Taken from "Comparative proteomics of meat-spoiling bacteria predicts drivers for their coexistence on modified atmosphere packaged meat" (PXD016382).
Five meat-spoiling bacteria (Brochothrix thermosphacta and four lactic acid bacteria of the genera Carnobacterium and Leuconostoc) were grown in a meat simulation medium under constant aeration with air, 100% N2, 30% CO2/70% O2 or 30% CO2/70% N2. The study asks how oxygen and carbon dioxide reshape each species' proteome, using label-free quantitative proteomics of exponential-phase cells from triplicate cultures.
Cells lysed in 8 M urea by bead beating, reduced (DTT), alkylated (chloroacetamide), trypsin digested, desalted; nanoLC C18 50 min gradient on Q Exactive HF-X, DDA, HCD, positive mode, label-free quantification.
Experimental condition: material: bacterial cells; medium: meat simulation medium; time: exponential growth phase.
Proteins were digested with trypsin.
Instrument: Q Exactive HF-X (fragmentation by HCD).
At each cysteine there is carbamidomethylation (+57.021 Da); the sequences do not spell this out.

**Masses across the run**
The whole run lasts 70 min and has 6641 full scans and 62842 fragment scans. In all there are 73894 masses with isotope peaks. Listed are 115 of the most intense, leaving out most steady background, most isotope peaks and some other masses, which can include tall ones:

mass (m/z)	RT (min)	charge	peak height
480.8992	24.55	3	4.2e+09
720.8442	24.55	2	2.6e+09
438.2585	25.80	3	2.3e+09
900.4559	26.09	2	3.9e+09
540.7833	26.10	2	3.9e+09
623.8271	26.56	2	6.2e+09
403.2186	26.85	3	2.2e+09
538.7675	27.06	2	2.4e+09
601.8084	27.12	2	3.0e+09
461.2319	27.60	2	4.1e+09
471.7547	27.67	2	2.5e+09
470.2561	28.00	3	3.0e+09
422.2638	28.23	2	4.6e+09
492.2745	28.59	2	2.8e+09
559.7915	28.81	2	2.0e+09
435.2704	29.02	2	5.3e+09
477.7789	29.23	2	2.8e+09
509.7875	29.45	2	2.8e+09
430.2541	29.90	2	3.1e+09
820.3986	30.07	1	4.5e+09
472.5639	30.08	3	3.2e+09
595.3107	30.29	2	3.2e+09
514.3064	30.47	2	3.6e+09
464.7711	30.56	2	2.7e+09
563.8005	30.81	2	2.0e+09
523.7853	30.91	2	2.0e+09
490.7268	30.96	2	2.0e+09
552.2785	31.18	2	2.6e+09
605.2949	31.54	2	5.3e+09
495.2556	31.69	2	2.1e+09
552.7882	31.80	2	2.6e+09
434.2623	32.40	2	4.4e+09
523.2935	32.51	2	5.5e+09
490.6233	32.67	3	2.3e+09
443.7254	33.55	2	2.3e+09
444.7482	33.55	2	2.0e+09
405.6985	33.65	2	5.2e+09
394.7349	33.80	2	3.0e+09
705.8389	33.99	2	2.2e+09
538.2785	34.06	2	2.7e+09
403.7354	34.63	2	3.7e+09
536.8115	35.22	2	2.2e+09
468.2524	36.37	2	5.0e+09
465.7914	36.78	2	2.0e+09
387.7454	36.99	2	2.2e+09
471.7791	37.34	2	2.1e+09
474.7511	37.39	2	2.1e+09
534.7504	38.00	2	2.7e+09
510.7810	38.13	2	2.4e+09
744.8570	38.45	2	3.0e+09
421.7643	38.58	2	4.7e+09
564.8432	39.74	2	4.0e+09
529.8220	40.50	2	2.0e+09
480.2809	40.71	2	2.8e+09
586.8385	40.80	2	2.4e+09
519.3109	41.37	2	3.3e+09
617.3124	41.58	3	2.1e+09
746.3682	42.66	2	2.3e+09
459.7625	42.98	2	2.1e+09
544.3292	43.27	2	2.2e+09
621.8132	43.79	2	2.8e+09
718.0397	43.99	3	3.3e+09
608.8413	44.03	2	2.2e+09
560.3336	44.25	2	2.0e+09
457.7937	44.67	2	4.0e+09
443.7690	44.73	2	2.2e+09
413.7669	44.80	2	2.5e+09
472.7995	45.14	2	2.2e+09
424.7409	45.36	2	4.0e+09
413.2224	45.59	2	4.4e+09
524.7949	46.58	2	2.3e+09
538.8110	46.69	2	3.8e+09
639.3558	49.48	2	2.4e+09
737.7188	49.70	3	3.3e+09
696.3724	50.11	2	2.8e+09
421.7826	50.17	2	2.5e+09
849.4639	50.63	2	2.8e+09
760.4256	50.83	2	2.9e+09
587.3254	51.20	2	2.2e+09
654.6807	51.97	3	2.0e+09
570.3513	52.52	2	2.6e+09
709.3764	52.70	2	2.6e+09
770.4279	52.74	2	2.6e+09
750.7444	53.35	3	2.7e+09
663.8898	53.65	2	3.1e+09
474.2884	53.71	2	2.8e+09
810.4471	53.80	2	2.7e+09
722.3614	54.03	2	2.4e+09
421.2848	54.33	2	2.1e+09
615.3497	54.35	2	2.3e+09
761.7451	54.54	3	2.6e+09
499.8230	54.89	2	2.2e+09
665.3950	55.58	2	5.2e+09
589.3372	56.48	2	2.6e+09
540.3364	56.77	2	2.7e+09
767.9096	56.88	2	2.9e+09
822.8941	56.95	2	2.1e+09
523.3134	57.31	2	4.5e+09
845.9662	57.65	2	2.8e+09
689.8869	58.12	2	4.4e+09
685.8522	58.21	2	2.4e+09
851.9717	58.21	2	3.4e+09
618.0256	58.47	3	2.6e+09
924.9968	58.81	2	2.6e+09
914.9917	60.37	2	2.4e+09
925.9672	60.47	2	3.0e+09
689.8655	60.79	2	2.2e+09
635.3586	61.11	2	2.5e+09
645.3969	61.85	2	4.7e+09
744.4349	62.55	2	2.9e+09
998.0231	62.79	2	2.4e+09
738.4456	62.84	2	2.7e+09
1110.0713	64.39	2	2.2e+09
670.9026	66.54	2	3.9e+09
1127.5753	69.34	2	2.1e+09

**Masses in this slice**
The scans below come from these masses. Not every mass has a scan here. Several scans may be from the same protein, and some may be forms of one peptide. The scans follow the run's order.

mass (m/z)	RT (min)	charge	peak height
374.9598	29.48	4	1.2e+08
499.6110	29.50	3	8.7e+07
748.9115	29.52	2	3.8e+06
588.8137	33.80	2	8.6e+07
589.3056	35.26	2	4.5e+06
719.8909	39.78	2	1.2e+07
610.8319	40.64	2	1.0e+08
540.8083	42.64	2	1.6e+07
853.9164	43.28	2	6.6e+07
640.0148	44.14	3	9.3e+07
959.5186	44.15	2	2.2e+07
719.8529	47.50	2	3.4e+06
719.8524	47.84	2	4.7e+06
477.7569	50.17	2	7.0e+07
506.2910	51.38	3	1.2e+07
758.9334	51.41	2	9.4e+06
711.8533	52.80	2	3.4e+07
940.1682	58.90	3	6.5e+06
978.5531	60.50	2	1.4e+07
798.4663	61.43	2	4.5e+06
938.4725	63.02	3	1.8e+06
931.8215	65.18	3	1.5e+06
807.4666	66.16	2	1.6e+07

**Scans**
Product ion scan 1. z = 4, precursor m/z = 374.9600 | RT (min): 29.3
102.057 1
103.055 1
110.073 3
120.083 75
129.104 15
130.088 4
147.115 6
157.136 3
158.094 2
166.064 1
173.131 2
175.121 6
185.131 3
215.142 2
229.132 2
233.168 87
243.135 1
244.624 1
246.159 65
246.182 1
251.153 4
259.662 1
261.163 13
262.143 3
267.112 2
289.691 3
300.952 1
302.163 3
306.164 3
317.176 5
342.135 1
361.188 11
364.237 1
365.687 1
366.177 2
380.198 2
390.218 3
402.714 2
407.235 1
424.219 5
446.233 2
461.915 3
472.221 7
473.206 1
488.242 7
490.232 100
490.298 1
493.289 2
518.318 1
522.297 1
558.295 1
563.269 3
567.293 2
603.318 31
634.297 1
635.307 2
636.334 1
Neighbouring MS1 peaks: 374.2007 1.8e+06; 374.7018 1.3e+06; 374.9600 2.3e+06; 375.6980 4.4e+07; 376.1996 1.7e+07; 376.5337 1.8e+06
Match: LLHELSSTKPEDK
How sure: high, 90%
What each peak is: 102.06 imm(E); 110.07 imm(H); 129.10 y1-H2O; 130.09 y1-NH3; 147.12 y1; 244.62 y4++; 262.14 y2; 364.24 b3; 402.71 y7++; 424.22 y11+++; 446.23 y8++; 461.92 y12+++; 488.24 y4; 558.30 y10-H2O++; 567.29 y10++

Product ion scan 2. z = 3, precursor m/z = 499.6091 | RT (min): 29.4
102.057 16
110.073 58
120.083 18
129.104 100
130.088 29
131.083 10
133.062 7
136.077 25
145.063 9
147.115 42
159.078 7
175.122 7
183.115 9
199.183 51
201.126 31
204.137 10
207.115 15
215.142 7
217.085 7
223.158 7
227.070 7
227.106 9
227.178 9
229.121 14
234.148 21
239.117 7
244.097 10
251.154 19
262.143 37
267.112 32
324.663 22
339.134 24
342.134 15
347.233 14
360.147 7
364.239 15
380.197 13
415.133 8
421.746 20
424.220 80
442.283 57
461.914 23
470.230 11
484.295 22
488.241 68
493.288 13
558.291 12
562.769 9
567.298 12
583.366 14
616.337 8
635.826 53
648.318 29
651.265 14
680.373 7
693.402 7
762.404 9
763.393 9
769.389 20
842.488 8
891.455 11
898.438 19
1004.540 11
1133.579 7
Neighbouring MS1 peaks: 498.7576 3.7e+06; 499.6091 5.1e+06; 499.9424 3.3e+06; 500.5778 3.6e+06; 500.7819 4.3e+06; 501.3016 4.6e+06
The same neutral mass as scan 1, at another charge and at about the same time. The peaks in common include scan 1's b3, y1, y2, y4, y10++, y11+++ and y12+++.
Match: LLHELSSTKPEDK
How sure: very high, 99%
What each peak is: 102.06 imm(E); 110.07 imm(H); 129.10 y1-H2O; 130.09 y1-NH3; 147.12 y1; 199.18 a2; 227.18 b2; 262.14 y2; 342.13 int PED; 364.24 b3; 380.20 int LHE; 424.22 y11+++; 461.91 y12+++; 470.23 y4-H2O; 488.24 y4; 493.29 b4; 558.29 y10-H2O++; 567.30 y10++; 616.34 y5; 635.83 y11++; 693.40 b6; 891.46 y8; 1004.54 y9; 1133.58 y10

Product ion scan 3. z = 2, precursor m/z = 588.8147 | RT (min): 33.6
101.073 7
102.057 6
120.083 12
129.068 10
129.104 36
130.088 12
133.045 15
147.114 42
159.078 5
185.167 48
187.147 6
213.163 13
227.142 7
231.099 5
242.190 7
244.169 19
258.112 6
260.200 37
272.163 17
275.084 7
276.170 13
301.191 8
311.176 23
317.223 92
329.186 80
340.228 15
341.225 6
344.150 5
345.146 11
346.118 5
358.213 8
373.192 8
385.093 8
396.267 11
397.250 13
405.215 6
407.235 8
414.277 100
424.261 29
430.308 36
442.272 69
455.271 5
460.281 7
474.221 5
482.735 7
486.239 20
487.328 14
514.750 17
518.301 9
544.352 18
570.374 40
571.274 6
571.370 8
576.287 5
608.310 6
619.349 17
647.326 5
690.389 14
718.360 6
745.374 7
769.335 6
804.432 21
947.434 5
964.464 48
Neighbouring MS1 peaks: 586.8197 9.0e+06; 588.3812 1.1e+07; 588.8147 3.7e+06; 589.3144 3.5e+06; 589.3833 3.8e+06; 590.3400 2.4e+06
Match: VICNATLETR
How sure: very high, 99%
What each peak is: 102.06 imm(E); 133.05 imm(C(cam)); 185.17 a2; 213.16 b2; 276.17 y2; 373.19 b3; 405.22 y3; 474.22 y8-NH3++; 482.74 y8++; 518.30 y4; 619.35 y5; 690.39 y6; 804.43 y7; 947.43 y8-NH3; 964.46 y8
Likely interfering peptide: GAEAEAAWNEK (2+, m/z 588.28): 129.07 b2; 147.11 y1; 258.11 b3; 576.29 y4; 647.33 y5; 718.36 y6

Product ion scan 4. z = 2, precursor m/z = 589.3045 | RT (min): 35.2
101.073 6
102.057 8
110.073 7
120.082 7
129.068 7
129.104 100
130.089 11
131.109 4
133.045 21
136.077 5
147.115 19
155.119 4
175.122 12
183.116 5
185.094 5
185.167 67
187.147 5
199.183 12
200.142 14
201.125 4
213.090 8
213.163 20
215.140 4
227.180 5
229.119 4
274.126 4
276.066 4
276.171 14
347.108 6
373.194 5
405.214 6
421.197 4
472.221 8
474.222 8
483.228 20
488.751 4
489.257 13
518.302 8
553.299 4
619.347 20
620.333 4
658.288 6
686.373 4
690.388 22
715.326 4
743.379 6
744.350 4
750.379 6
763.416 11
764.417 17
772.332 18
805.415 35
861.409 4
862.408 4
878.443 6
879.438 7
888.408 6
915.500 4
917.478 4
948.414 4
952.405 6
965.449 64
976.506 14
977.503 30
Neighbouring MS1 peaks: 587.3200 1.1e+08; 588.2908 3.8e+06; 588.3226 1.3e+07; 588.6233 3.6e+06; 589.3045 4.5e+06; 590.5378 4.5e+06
Compared with scan 3, the neutral mass is about 0.98 Da heavier. The peaks in common include scan 3's b2, b3, y2, y3, y4, y5 and y6. Moved by the same mass, divided by the ion's charge: scan 3's y7 to 805.42, y8 to 965.45, y8++ to 483.23.
Match: VICN[Deamidated]ATLETR
How sure: very high, 99%
What each peak is: 102.06 imm(E); 133.05 imm(C(cam)); 175.12 y1; 185.17 a2; 213.16 b2; 276.17 y2; 347.11 int CN[Deamidated]A; 373.19 b3; 405.21 y3; 474.22 y8-H2O++; 483.23 y8++; 518.30 y4; 619.35 y5; 690.39 y6; 805.42 y7; 948.41 y8-NH3; 965.45 y8

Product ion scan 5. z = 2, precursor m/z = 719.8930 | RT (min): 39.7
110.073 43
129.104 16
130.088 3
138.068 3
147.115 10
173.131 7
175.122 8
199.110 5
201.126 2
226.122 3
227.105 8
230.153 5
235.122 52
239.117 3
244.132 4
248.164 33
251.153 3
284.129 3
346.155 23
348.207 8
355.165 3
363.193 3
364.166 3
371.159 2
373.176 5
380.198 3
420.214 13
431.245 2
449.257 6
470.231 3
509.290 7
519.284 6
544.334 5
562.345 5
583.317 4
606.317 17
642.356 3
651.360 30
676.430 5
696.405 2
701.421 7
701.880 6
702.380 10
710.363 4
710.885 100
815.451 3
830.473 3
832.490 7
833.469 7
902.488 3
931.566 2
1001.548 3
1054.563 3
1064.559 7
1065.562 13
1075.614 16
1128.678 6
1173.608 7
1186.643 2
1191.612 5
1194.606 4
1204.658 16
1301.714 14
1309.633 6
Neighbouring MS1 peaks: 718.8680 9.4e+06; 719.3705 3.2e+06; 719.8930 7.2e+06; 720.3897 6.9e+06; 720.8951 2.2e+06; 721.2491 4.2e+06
Match: HPEGSVLISVGDTK
How sure: very high, 99%
What each peak is: 110.07 imm(H); 129.10 y1-H2O; 130.09 y1-NH3; 147.12 y1; 173.13 int IS-CO; 199.11 int PE-CO; 201.13 int IS; 226.12 int GSV-H2O; 227.11 int PE; 230.15 y2-H2O; 235.12 b2; 244.13 int GSV; 248.16 y2; 284.13 int PEG; 346.16 b3-H2O; 363.19 y3; 364.17 b3; 371.16 int PEGS; 373.18 int EGSV; 420.21 y4; 470.23 int PEGSV; 519.28 y5; 583.32 int PEGSVL; 606.32 y6; 642.36 y13-H2O++; 651.36 y13++; 702.38 y7-NH3; 710.89 p-H2O++; 815.45 b8-H2O; 832.49 y8; 833.47 b8; 902.49 b9-H2O; 931.57 y9; 1001.55 b10-H2O; 1075.61 y11; 1173.61 b12-H2O; 1186.64 y12-H2O; 1191.61 b12; 1204.66 y12; 1301.71 y13

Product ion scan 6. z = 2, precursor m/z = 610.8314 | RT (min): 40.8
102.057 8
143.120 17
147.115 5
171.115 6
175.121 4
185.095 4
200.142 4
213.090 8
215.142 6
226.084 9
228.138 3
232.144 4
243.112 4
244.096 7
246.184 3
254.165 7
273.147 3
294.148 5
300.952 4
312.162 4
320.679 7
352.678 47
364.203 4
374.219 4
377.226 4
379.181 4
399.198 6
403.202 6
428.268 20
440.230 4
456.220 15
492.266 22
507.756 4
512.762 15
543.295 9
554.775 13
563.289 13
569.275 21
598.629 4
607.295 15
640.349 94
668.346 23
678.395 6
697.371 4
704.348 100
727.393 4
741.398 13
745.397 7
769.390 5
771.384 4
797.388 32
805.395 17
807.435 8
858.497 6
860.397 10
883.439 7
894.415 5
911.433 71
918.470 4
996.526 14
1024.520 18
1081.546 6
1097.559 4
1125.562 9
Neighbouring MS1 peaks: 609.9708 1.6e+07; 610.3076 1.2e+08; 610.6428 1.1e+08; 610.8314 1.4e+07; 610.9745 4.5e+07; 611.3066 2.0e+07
Match: LTGRTM[Oxidation]EIQR
How sure: low, 50%
Alternatives: GLNQETSIMVK at M+1 - very low, 5%
What each peak is (top candidate): 102.06 imm(E); 175.12 y1; 215.14 b2; 403.20 b7++; 428.27 b4; 741.40 b7-CH4SO; 805.40 b7

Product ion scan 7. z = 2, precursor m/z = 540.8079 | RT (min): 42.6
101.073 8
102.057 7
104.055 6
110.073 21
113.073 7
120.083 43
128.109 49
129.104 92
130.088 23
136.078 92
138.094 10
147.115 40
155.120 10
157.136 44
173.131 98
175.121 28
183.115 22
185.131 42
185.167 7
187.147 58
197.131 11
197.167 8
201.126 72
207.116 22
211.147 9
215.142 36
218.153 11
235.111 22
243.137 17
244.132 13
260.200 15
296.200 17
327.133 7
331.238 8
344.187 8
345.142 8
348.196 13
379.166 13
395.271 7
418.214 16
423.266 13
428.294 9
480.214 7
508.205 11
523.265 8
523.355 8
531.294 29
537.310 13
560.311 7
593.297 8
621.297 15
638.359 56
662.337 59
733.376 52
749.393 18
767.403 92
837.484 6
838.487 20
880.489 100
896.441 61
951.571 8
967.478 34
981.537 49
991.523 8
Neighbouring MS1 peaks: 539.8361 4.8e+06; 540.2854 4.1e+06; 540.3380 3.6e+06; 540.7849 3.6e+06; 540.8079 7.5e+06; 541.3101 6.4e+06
Match: VTIETNYLK
How sure: very high, 99%
What each peak is: 102.06 imm(E); 129.10 y1-H2O; 130.09 y1-NH3; 136.08 imm(Y); 147.12 y1; 173.13 a2; 183.12 b2-H2O; 187.15 int TI-CO; 197.13 int TI-H2O; 201.13 b2; 215.14 int TI; 243.14 int IE; 260.20 y2; 296.20 b3-H2O; 327.13 int ETN-H2O; 344.19 int TIE; 345.14 int ETN; 379.17 int TNY; 423.27 y3; 537.31 y4; 638.36 y5; 749.39 y6-H2O; 767.40 y6; 880.49 y7; 981.54 y8
Likely interfering peptide: IAYAMLQDR (2+, m/z 540.79): 175.12 y1; 185.13 b2; 348.20 b3; 531.29 y4; 662.34 y5; 733.38 y6; 896.44 y7; 967.48 y8

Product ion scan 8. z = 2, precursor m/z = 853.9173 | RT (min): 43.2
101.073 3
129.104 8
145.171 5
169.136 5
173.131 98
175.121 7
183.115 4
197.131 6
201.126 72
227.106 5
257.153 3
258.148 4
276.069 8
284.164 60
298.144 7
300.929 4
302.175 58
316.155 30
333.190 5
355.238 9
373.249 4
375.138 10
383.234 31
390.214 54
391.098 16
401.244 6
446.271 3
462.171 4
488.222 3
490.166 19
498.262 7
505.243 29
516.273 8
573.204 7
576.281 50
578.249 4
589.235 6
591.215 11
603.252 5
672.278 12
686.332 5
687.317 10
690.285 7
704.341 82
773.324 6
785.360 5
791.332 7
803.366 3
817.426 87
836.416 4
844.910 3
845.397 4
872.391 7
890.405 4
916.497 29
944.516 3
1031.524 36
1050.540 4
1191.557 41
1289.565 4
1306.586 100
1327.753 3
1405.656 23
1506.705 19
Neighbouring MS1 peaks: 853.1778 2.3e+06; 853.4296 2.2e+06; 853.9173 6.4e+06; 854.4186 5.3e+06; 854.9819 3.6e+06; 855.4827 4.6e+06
Match: SITVDCDVIQADGGTR
How sure: very high, 99%
What each peak is: 101.07 imm(Q); 173.13 a2; 175.12 y1; 183.12 b2-H2O; 201.13 b2; 276.07 int DC; 284.16 b3-H2O; 298.14 int TVD-H2O; 302.18 b3; 316.16 int TVD; 333.19 y3; 373.25 a4; 375.14 int VDC; 383.23 b4-H2O; 390.21 y4; 391.10 int DCD; 401.24 b4; 488.22 int CDVI; 490.17 int VDCD; 498.26 b5-H2O; 505.24 y5; 516.27 b5; 576.28 y6; 686.33 y7-H2O; 687.32 y7-NH3; 704.34 y7; 773.32 b7-H2O; 791.33 b7; 817.43 y8; 844.91 p-H2O++; 845.40 p-NH3++; 872.39 b8-H2O; 890.41 b8; 916.50 y9; 1031.52 y10; 1191.56 y11; 1289.57 y12-NH3; 1306.59 y12; 1405.66 y13; 1506.71 y14

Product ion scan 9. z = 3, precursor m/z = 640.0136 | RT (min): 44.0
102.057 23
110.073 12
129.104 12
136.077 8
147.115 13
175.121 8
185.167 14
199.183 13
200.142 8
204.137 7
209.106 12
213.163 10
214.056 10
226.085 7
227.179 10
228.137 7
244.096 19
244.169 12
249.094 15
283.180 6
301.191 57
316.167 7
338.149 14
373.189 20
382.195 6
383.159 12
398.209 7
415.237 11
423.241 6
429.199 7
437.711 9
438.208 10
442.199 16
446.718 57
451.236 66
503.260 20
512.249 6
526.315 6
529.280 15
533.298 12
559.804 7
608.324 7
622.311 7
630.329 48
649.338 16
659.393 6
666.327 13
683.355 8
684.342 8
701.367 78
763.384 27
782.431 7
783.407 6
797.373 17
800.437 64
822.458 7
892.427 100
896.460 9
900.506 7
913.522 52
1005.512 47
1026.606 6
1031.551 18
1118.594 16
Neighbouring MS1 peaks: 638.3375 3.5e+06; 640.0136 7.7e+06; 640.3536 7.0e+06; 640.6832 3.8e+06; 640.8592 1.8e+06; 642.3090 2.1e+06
Match: HAEIPTNEILVATNNPGK
How sure: very high, 99%
What each peak is: 102.06 imm(E); 110.07 imm(H); 129.10 y1-H2O; 147.12 y1; 185.17 int LV-CO; 199.18 int IL-CO; 204.14 y2; 209.11 b2; 213.16 int LV; 226.09 int NE-H2O; 227.18 int IL; 244.10 int NE; 283.18 y3-H2O; 301.19 y3; 316.17 b6-H2O++; 338.15 b3; 373.19 b7-H2O++; 382.20 b7++; 398.21 y4-NH3; 415.24 y4; 423.24 a4; 437.71 b8-H2O++; 438.21 b8-NH3++; 442.20 int PTNE; 446.72 b8++; 451.24 b4; 503.26 b9++; 512.25 y5-NH3; 529.28 y5; 559.80 b10++; 630.33 y6; 649.34 b6; 683.36 y7-H2O; 684.34 y7-NH3; 701.37 y7; 763.38 b7; 782.43 y8-H2O; 783.41 y8-NH3; 800.44 y8; 892.43 b8; 913.52 y9; 1005.51 b9; 1026.61 y10; 1118.59 b10

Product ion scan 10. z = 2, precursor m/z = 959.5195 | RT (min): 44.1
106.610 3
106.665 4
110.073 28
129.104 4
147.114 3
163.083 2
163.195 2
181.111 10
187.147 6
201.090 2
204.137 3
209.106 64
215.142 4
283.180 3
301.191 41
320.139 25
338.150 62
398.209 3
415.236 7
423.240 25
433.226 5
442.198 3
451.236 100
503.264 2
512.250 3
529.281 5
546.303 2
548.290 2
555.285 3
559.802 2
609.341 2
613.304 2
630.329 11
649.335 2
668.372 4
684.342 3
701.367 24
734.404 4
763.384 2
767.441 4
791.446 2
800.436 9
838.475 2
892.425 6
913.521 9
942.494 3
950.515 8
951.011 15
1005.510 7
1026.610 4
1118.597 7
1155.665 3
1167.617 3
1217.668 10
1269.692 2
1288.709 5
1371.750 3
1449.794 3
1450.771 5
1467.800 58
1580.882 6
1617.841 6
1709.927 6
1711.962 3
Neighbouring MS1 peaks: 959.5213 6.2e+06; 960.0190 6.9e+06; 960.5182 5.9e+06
The same neutral mass as scan 9, at another charge and at about the same time. The peaks in common include that scan's y3, y4, y5, y6, y7, y8, y9 and y10.
Match: HAEIPTNEILVATNNPGK
How sure: very high, 99%
What each peak is: 110.07 imm(H); 129.10 y1-H2O; 147.11 y1; 181.11 a2; 201.09 int AE; 204.14 y2; 209.11 b2; 283.18 y3-H2O; 301.19 y3; 320.14 b3-H2O; 338.15 b3; 398.21 y4-NH3; 415.24 y4; 423.24 a4; 433.23 b4-H2O; 442.20 int PTNE; 451.24 b4; 503.26 b9++; 512.25 y5-NH3; 529.28 y5; 548.29 b5; 555.29 int PTNEI; 559.80 b10++; 609.34 b11++; 613.30 y6-NH3; 630.33 y6; 649.34 b6; 668.37 int PTNEIL; 684.34 y7-NH3; 701.37 y7; 734.40 y14++; 763.38 b7; 800.44 y8; 892.43 b8; 913.52 y9; 950.52 p-H2O++; 951.01 p-NH3++; 1005.51 b9; 1026.61 y10; 1118.60 b10; 1217.67 b11; 1269.69 y12; 1288.71 b12; 1371.75 b13-H2O; 1449.79 y14-H2O; 1450.77 y14-NH3; 1467.80 y14; 1580.88 y15; 1617.84 b15; 1709.93 y16

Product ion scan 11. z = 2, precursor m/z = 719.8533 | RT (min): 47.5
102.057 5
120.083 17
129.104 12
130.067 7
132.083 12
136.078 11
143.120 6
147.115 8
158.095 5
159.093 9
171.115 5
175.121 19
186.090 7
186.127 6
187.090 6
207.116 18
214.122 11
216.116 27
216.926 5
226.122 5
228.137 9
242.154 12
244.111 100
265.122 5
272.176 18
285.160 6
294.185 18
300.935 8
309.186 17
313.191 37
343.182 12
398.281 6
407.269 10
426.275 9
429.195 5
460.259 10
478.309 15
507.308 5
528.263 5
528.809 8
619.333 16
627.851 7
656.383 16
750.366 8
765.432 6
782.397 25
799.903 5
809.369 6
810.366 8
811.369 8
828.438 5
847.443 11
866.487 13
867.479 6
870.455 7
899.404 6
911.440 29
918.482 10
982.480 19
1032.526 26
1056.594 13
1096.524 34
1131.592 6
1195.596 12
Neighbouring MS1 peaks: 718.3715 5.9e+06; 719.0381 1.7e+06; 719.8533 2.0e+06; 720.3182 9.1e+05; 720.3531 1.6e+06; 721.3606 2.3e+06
Match: GWVNAEYSM[Oxidation]LPR
How sure: very high, 99%
What each peak is: 102.06 imm(E); 136.08 imm(Y); 158.10 y1-NH3; 159.09 imm(W); 175.12 y1; 186.09 int NA; 186.13 int VN-CO; 214.12 int VN; 216.12 a2; 244.11 b2; 272.18 y2; 285.16 int VNA; 343.18 b3; 528.26 b5; 619.33 y5; 782.40 y6; 847.44 y7-CH4SO; 911.44 y7; 918.48 y8-CH4SO; 982.48 y8; 1032.53 y9-CH4SO; 1096.52 y9; 1131.59 y10-CH4SO; 1195.60 y10

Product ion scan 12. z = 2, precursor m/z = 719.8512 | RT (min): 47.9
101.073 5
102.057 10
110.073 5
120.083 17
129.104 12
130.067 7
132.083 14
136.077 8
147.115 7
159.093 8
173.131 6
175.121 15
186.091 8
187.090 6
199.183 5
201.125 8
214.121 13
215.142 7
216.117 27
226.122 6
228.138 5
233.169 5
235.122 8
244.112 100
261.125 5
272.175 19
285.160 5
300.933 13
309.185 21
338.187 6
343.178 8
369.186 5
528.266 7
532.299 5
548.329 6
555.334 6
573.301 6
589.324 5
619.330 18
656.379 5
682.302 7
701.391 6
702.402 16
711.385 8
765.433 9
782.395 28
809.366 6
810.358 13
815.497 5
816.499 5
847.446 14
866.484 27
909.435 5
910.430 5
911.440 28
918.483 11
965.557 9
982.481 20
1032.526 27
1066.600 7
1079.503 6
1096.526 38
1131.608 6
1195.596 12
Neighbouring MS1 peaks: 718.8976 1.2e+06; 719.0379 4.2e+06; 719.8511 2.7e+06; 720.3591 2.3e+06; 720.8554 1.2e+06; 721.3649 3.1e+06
Same precursor as scan 11 and at about the same time. Recurring here: that scan's y1, y2, y5, y6, y7, y8, y9 and y10.
Match: GWVNAEYSM[Oxidation]LPR
How sure: very high, 99%
What each peak is: 102.06 imm(E); 136.08 imm(Y); 159.09 imm(W); 175.12 y1; 186.09 int NA; 214.12 int VN; 216.12 a2; 244.11 b2; 272.18 y2; 285.16 int VNA; 343.18 b3; 528.27 b5; 532.30 y4; 555.33 y5-CH4SO; 619.33 y5; 782.40 y6; 847.45 y7-CH4SO; 911.44 y7; 918.48 y8-CH4SO; 982.48 y8; 1032.53 y9-CH4SO; 1079.50 y9-NH3; 1096.53 y9; 1195.60 y10

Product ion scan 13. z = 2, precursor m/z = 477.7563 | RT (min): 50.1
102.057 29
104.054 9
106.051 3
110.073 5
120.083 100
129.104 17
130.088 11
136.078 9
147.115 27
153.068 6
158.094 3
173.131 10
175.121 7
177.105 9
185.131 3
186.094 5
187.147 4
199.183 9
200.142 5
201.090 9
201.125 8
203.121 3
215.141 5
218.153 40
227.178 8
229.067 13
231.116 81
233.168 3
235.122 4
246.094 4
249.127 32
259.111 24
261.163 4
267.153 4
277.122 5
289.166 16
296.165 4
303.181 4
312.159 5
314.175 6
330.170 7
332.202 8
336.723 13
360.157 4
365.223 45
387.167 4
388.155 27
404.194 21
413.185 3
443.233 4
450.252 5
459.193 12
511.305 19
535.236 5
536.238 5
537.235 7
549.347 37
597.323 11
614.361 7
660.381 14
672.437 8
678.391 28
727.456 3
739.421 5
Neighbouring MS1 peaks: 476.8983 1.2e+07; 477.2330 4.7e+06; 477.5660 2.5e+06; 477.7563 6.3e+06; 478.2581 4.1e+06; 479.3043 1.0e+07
Match: EFEALFAK
How sure: very high, 99%
What each peak is: 102.06 a1; 120.08 imm(F); 129.10 y1-H2O; 130.09 y1-NH3; 147.12 y1; 185.13 int AL; 200.14 y2-H2O; 201.09 int EA; 201.13 y2-NH3; 218.15 y2; 233.17 int LF-CO; 249.13 a2; 259.11 b2-H2O; 261.16 int LF; 277.12 b2; 296.17 int EAL-H2O; 314.18 int EAL; 332.20 int ALF; 365.22 y3; 388.16 b3-H2O; 459.19 b4-H2O; 549.35 y5; 660.38 y6-H2O; 678.39 y6

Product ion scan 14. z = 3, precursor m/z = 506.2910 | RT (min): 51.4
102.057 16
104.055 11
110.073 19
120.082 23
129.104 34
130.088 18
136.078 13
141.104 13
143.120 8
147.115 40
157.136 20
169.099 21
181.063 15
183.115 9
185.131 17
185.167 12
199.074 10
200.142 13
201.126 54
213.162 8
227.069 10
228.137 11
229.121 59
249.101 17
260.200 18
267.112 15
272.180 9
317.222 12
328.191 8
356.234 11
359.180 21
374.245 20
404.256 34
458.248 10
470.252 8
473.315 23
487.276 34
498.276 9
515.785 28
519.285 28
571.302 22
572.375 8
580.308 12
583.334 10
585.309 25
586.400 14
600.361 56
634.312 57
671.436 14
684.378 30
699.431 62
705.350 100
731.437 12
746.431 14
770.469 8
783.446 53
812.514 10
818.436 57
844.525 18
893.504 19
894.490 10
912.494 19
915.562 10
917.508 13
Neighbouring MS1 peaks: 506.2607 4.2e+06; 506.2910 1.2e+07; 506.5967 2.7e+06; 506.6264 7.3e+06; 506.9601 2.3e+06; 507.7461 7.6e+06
Match: KLNMLVLADDSGLK
How sure: very high, 99%
What each peak is: 104.06 imm(M); 129.10 y1-H2O; 130.09 y1-NH3; 147.12 y1; 157.14 int LA-CO; 185.13 int LA; 185.17 int LV-CO; 200.14 int LN-CO; 213.16 int LV; 228.14 int LN; 260.20 y2; 317.22 y3; 356.23 b3; 359.18 int LNM; 404.26 y4; 458.25 int NMLV; 470.25 b4-NH3; 487.28 b4; 519.29 y5; 583.33 b5-NH3; 600.36 b5; 634.31 y6; 671.44 a6; 699.43 b6; 705.35 y7; 812.51 b7; 818.44 y8; 917.51 y9
Likely interfering peptide: VEVVSFGFK (2+, m/z 506.28): 229.12 b2; 328.19 b3; 498.28 y4; 585.31 y5; 684.38 y6; 783.45 y7; 912.49 y8

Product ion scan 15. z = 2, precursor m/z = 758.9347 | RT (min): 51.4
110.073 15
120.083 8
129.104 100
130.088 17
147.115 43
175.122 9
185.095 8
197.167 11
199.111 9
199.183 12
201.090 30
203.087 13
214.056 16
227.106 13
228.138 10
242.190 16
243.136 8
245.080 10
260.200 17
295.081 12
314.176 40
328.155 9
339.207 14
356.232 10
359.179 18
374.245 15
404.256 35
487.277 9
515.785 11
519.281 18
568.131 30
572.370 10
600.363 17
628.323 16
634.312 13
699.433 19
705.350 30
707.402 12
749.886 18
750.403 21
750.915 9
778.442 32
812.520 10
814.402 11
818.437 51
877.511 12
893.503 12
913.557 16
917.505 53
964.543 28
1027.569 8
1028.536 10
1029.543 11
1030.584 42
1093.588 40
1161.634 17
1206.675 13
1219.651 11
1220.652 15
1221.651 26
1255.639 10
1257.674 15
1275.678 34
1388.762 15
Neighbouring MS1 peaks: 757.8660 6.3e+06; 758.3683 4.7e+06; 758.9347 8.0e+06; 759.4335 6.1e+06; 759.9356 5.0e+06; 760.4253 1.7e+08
The same neutral mass as scan 14, in a different charge state and at about the same time. Recurring here: scan 14's y1, y2, y4, y5, y6, y7, y8 and y9.
Match: KLNMLVLADDSGLK
How sure: very high, 99%
What each peak is: 129.10 y1-H2O; 130.09 y1-NH3; 147.12 y1; 228.14 int LN; 242.19 b2; 260.20 y2; 339.21 b3-NH3; 356.23 b3; 359.18 int LNM; 404.26 y4; 487.28 b4; 519.28 y5; 572.37 a5; 600.36 b5; 634.31 y6; 699.43 b6; 705.35 y7; 812.52 b7; 818.44 y8; 917.51 y9; 1030.58 y10; 1161.63 y11; 1257.67 b12; 1275.68 y12; 1388.76 y13

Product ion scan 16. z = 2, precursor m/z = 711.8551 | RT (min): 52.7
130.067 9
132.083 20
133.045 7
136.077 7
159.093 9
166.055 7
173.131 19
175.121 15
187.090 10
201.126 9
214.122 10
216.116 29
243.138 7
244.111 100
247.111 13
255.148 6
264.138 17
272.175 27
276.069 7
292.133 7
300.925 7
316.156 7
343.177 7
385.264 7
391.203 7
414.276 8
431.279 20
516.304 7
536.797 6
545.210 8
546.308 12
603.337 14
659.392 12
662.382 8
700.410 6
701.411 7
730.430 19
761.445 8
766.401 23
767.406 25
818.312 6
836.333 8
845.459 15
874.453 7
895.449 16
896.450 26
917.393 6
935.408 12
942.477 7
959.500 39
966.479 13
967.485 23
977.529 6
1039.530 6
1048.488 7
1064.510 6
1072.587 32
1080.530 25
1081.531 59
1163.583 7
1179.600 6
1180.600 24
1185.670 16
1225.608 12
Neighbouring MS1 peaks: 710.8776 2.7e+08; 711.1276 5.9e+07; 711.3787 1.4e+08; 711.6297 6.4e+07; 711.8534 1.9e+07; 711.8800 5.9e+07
Relative to scan 12, this peptide measures about 15.99 Da lighter. Recurring here: scan 12's b2, b3, y1 and y2. Shifted by that mass: scan 12's y4 to 516.30, y5 to 603.34, y6 to 766.40, y7 to 895.45, y8 to 966.48.
Match: GWVNAEYSMLPR
How sure: very high, 99%
What each peak is: 136.08 imm(Y); 159.09 imm(W); 175.12 y1; 216.12 a2; 244.11 b2; 255.15 y2-NH3; 272.18 y2; 343.18 b3; 385.26 y3; 516.30 y4; 603.34 y5; 766.40 y6; 895.45 y7; 966.48 y8; 1080.53 y9; 1179.60 y10

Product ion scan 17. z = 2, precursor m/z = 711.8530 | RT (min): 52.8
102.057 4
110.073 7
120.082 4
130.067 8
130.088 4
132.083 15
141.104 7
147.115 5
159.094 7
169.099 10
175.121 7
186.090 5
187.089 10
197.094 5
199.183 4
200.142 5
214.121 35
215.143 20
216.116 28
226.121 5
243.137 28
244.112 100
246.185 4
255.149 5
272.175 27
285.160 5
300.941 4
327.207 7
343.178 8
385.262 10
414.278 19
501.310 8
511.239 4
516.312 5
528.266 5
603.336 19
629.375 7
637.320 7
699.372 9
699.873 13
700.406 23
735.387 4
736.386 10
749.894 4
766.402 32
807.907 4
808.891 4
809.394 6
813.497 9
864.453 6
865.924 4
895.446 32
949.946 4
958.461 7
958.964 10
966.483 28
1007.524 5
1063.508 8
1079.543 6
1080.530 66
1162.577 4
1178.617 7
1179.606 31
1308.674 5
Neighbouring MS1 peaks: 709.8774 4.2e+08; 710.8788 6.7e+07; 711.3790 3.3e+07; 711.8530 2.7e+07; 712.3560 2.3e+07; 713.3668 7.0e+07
The same precursor as scan 16 and at about the same time. Recurring here: scan 16's y2, y3, y5, y6, y7, y8, y9 and y10.
Match: GWVNAEYSMLPR
How sure: very high, 99%
What each peak is: 102.06 imm(E); 159.09 imm(W); 175.12 y1; 186.09 int NA; 214.12 int VN; 216.12 a2; 244.11 b2; 255.15 y2-NH3; 272.18 y2; 285.16 int VNA; 343.18 b3; 385.26 y3; 511.24 b5-NH3; 528.27 b5; 603.34 y5; 766.40 y6; 895.45 y7; 966.48 y8; 1063.51 y9-NH3; 1080.53 y9; 1162.58 y10-NH3; 1179.61 y10
Likely interfering peptide: APFGGGVHTPELHSDNLEGLIAQSPGIK (4+, m/z 711.13): 147.12 y1; 169.10 b2; 414.28 y4; 501.31 y5; 700.41 y7; 813.50 y8

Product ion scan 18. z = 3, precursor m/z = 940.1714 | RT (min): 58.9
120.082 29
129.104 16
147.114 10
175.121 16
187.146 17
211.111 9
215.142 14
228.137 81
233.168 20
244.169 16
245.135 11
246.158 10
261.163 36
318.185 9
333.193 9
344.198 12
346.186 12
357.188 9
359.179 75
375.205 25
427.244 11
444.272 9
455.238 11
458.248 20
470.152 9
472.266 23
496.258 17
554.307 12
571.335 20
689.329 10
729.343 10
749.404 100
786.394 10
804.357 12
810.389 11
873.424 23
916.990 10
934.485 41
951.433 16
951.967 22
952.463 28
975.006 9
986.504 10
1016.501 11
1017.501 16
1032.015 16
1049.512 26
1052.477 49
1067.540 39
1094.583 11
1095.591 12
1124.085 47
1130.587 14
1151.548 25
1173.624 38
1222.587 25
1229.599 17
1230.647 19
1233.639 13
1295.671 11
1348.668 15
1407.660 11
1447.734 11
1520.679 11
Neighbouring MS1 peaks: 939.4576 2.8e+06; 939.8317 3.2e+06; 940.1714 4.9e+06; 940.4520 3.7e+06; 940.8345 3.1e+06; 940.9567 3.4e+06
Match: LNMLVLADDSGLKVDALDGQPGVYSAR at M+1
How sure: very high, 99%
What each peak is: 175.12 y1; 211.11 b2-NH3; 228.14 b2; 245.14 int ML; 246.16 y2; 333.19 y3; 359.18 b3; 375.21 y7++; 444.27 a4; 455.24 b4-NH3; 458.25 int NMLV; 472.27 b4; 496.26 y4; 554.31 b5-NH3; 571.34 b5; 749.40 y7; 916.99 y18++; 934.49 y9; 1032.02 y20++; 1049.51 y10; 1067.54 y21++; 1124.09 y22++; 1173.62 y23++; 1233.64 y12; 1295.67 y25++; 1348.67 y13; 1447.73 y14

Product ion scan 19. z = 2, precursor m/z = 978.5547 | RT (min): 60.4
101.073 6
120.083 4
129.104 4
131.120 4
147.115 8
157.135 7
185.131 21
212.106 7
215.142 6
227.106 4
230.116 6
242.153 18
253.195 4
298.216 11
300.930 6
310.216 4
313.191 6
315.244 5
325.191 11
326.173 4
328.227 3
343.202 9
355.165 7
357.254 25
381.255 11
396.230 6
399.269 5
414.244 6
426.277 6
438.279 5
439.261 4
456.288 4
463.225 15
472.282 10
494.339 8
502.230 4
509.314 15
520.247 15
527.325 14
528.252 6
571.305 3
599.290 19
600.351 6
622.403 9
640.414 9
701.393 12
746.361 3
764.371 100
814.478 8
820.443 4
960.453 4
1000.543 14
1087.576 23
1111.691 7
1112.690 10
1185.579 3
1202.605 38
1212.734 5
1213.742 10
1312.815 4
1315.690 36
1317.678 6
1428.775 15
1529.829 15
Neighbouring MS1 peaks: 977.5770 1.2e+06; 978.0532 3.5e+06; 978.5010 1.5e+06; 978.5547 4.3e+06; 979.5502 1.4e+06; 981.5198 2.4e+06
Match: LAIQTLLDSGELTQDPIK at M+1
How sure: very high, 99%
What each peak is: 101.07 imm(Q); 129.10 y1-H2O; 147.12 y1; 157.14 a2; 185.13 b2; 212.11 int QT-H2O; 215.14 int TL; 230.12 int QT; 242.15 int IQ; 298.22 b3; 310.22 int TLL-H2O; 313.19 int AIQ; 325.19 int IQT-H2O; 326.17 int DPI; 328.23 int TLL; 343.20 int IQT; 357.25 y3; 426.28 b4; 456.29 int IQTL; 472.28 y4; 509.31 b5-H2O; 527.33 b5; 622.40 b6-H2O; 640.41 b6; 701.39 y6; 814.48 y7; 820.44 y15-H2O++; 1000.54 y9; 1087.58 y10; 1185.58 y11-NH3; 1202.61 y11; 1315.69 y12; 1428.78 y13; 1529.83 y14

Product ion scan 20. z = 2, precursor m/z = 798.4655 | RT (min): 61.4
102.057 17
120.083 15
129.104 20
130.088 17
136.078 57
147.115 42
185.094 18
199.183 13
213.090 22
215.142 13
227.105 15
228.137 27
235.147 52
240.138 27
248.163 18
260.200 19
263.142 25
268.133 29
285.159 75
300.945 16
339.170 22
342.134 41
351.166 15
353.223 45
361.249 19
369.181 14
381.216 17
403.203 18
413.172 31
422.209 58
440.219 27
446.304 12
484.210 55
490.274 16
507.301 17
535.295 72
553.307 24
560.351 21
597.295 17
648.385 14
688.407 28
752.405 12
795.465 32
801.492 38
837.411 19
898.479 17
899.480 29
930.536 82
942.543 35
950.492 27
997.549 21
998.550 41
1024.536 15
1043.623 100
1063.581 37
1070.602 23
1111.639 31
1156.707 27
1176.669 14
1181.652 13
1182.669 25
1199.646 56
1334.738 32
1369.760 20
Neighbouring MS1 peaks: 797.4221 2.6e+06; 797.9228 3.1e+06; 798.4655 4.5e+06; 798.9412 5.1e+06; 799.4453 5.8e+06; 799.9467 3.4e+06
Match: N[Ammonia-loss]GIATLIELQNSVIK
How sure: low, 40%
What each peak is: 102.06 imm(E); 129.10 y1-H2O; 130.09 y1-NH3; 147.12 y1; 240.14 a3; 260.20 y2; 268.13 b3; 339.17 b4; 422.21 b5-H2O; 440.22 b5; 446.30 y4; 535.30 b6-H2O; 553.31 b6; 560.35 y5; 648.39 b7-H2O; 688.41 y6; 801.49 y7; 930.54 y8; 1043.62 y9; 1156.71 y10

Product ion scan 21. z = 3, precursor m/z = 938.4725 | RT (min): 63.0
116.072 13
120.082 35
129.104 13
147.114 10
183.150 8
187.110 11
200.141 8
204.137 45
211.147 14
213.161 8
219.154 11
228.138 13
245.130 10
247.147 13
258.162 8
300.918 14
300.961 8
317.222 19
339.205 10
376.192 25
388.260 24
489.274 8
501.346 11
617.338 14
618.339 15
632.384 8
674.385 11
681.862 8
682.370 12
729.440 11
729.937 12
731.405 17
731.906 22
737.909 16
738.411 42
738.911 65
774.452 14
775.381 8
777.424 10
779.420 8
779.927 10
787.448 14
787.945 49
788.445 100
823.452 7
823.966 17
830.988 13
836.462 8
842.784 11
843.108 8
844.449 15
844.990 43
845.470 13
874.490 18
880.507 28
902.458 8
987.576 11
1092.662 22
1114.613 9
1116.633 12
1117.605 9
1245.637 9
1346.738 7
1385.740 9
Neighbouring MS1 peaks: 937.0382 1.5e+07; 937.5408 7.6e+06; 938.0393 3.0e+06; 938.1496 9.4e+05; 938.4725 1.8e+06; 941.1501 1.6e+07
Match: FVEIQGTGEEATFSAEELNQMLALGK at M+1
How sure: very high, 98%
What each peak is: 120.08 imm(F); 129.10 y1-H2O; 147.11 y1; 187.11 y2-NH3; 204.14 y2; 219.15 a2; 247.15 b2; 317.22 y3; 376.19 b3; 388.26 y4; 489.27 b4; 501.35 y5; 617.34 b5; 618.34 b5 isotope; 632.38 y6; 874.49 y8; 987.58 y9; 1116.63 y10; 1385.74 y13-H2O

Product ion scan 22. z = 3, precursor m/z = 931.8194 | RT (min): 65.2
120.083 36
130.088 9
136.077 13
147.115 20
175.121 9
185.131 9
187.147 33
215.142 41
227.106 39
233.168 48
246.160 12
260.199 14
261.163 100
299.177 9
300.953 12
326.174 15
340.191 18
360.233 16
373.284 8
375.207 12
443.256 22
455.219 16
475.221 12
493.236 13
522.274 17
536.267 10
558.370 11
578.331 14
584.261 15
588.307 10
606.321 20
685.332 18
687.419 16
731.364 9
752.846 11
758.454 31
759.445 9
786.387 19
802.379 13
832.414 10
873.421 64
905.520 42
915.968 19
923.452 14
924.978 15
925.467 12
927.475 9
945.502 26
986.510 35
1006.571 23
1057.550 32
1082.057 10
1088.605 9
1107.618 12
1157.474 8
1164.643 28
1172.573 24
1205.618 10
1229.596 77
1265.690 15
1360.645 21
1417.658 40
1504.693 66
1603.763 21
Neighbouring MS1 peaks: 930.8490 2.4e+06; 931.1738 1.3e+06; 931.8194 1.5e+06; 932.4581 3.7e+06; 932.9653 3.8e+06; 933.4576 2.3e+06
Match: TLLDYPEIPEVEETGTTFAENALLK
How sure: very high, 99%
What each peak is: 120.08 imm(F); 130.09 y1-NH3; 136.08 imm(Y); 147.12 y1; 187.15 y3++; 215.14 b2; 260.20 y2; 299.18 int NAL; 326.17 int PEV; 340.19 int PEI; 373.28 y3; 443.26 b4; 455.22 int PEVE; 558.37 y5; 584.26 int PEVEE; 588.31 b5-H2O; 606.32 b5; 687.42 y6; 758.45 y7; 832.41 b7; 905.52 y8; 915.97 y17-H2O++; 924.98 y17++; 945.50 b8; 1006.57 y9; 1107.62 y10; 1164.64 y11; 1265.69 y12
Likely interfering peptide: FLVSGMGDALSTYFEAR (2+, m/z 932.47): 175.12 y1; 246.16 y2; 261.16 b2; 360.23 b3; 522.27 y4; 786.39 y6; 873.42 y7; 986.51 y8; 1057.55 y9; 1172.57 y10; 1229.60 y11; 1360.65 y12; 1417.66 y13; 1504.69 y14; 1603.76 y15

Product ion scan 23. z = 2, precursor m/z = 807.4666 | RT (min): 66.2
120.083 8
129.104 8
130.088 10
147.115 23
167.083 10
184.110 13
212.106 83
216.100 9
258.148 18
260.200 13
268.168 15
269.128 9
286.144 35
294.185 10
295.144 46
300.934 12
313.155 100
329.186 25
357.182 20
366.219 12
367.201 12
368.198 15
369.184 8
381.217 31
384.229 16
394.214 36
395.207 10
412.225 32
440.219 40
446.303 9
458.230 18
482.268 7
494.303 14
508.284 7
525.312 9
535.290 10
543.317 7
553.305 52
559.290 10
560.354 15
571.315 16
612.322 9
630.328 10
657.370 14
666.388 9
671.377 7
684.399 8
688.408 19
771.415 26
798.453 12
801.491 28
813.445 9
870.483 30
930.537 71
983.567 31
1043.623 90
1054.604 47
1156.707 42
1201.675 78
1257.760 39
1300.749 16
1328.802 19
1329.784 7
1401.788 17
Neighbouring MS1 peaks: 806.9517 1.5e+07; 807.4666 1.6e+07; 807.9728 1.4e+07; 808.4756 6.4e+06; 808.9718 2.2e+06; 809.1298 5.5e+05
Match: N[Deamidated]GIATLIELQNSVIK
How sure: very high, 99%
What each peak is: 129.10 y1-H2O; 130.09 y1-NH3; 147.12 y1; 258.15 a3; 260.20 y2; 286.14 b3; 329.19 a4; 357.18 b4; 440.22 b5-H2O; 446.30 y4; 458.23 b5; 543.32 y5-NH3; 553.31 b6-H2O; 560.35 y5; 571.32 b6; 666.39 b7-H2O; 671.38 y6-NH3; 684.40 b7; 688.41 y6; 801.49 y7; 813.45 b8; 930.54 y8; 1043.62 y9; 1156.71 y10; 1257.76 y11; 1328.80 y12

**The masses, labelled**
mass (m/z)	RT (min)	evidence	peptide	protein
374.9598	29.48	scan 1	LLHELSSTKPEDK	rph
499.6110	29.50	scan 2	LLHELSSTKPEDK	rph
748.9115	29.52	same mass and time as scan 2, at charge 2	LLHELSSTKPEDK	rph
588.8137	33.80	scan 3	VICNATLETR	rph
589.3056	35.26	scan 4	VICN[Deamidated]ATLETR	rph
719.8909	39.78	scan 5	HPEGSVLISVGDTK	rph
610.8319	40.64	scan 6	LTGRTM[Oxidation]EIQR (uncertain)	a variant or close relative of rph, if the peptide is right
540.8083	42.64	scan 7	VTIETNYLK	rph
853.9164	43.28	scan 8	SITVDCDVIQADGGTR	rph
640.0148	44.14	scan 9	HAEIPTNEILVATNNPGK	rph
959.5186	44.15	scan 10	HAEIPTNEILVATNNPGK	rph
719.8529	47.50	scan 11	GWVNAEYSM[Oxidation]LPR	rph
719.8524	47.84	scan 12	GWVNAEYSM[Oxidation]LPR	rph
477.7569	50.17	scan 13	EFEALFAK	rph
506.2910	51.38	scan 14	KLNMLVLADDSGLK	rph
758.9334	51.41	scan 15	KLNMLVLADDSGLK	rph
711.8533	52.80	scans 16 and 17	GWVNAEYSMLPR	rph
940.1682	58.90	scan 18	LNMLVLADDSGLKVDALDGQPGVYSAR at M+1	rph
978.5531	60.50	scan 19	LAIQTLLDSGELTQDPIK at M+1	rph
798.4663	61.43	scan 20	N[Ammonia-loss]GIATLIELQNSVIK (only a guess)	rph, if the peptide is right
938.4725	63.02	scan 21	FVEIQGTGEEATFSAEELNQMLALGK at M+1	rph
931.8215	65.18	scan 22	TLLDYPEIPEVEETGTTFAENALLK	rph
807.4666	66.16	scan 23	N[Deamidated]GIATLIELQNSVIK	rph

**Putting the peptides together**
- Scans 1, 2, 3, 4, 5, 7, 8, 9, 10, 11, 12, 13, 14, 15, 16, 17, 18, 19, 21, 22 and 23: 14 peptides of Multifunctional fusion protein (rph, A0AAW9JSX9). These scans cover residues 14-46, 57-68, 111-126, 139-156, 198-238, 247-264, 267-274, 281-305, 312-339 and 354-366 of its 452 residues. Scans 6 and 20 may belong here too.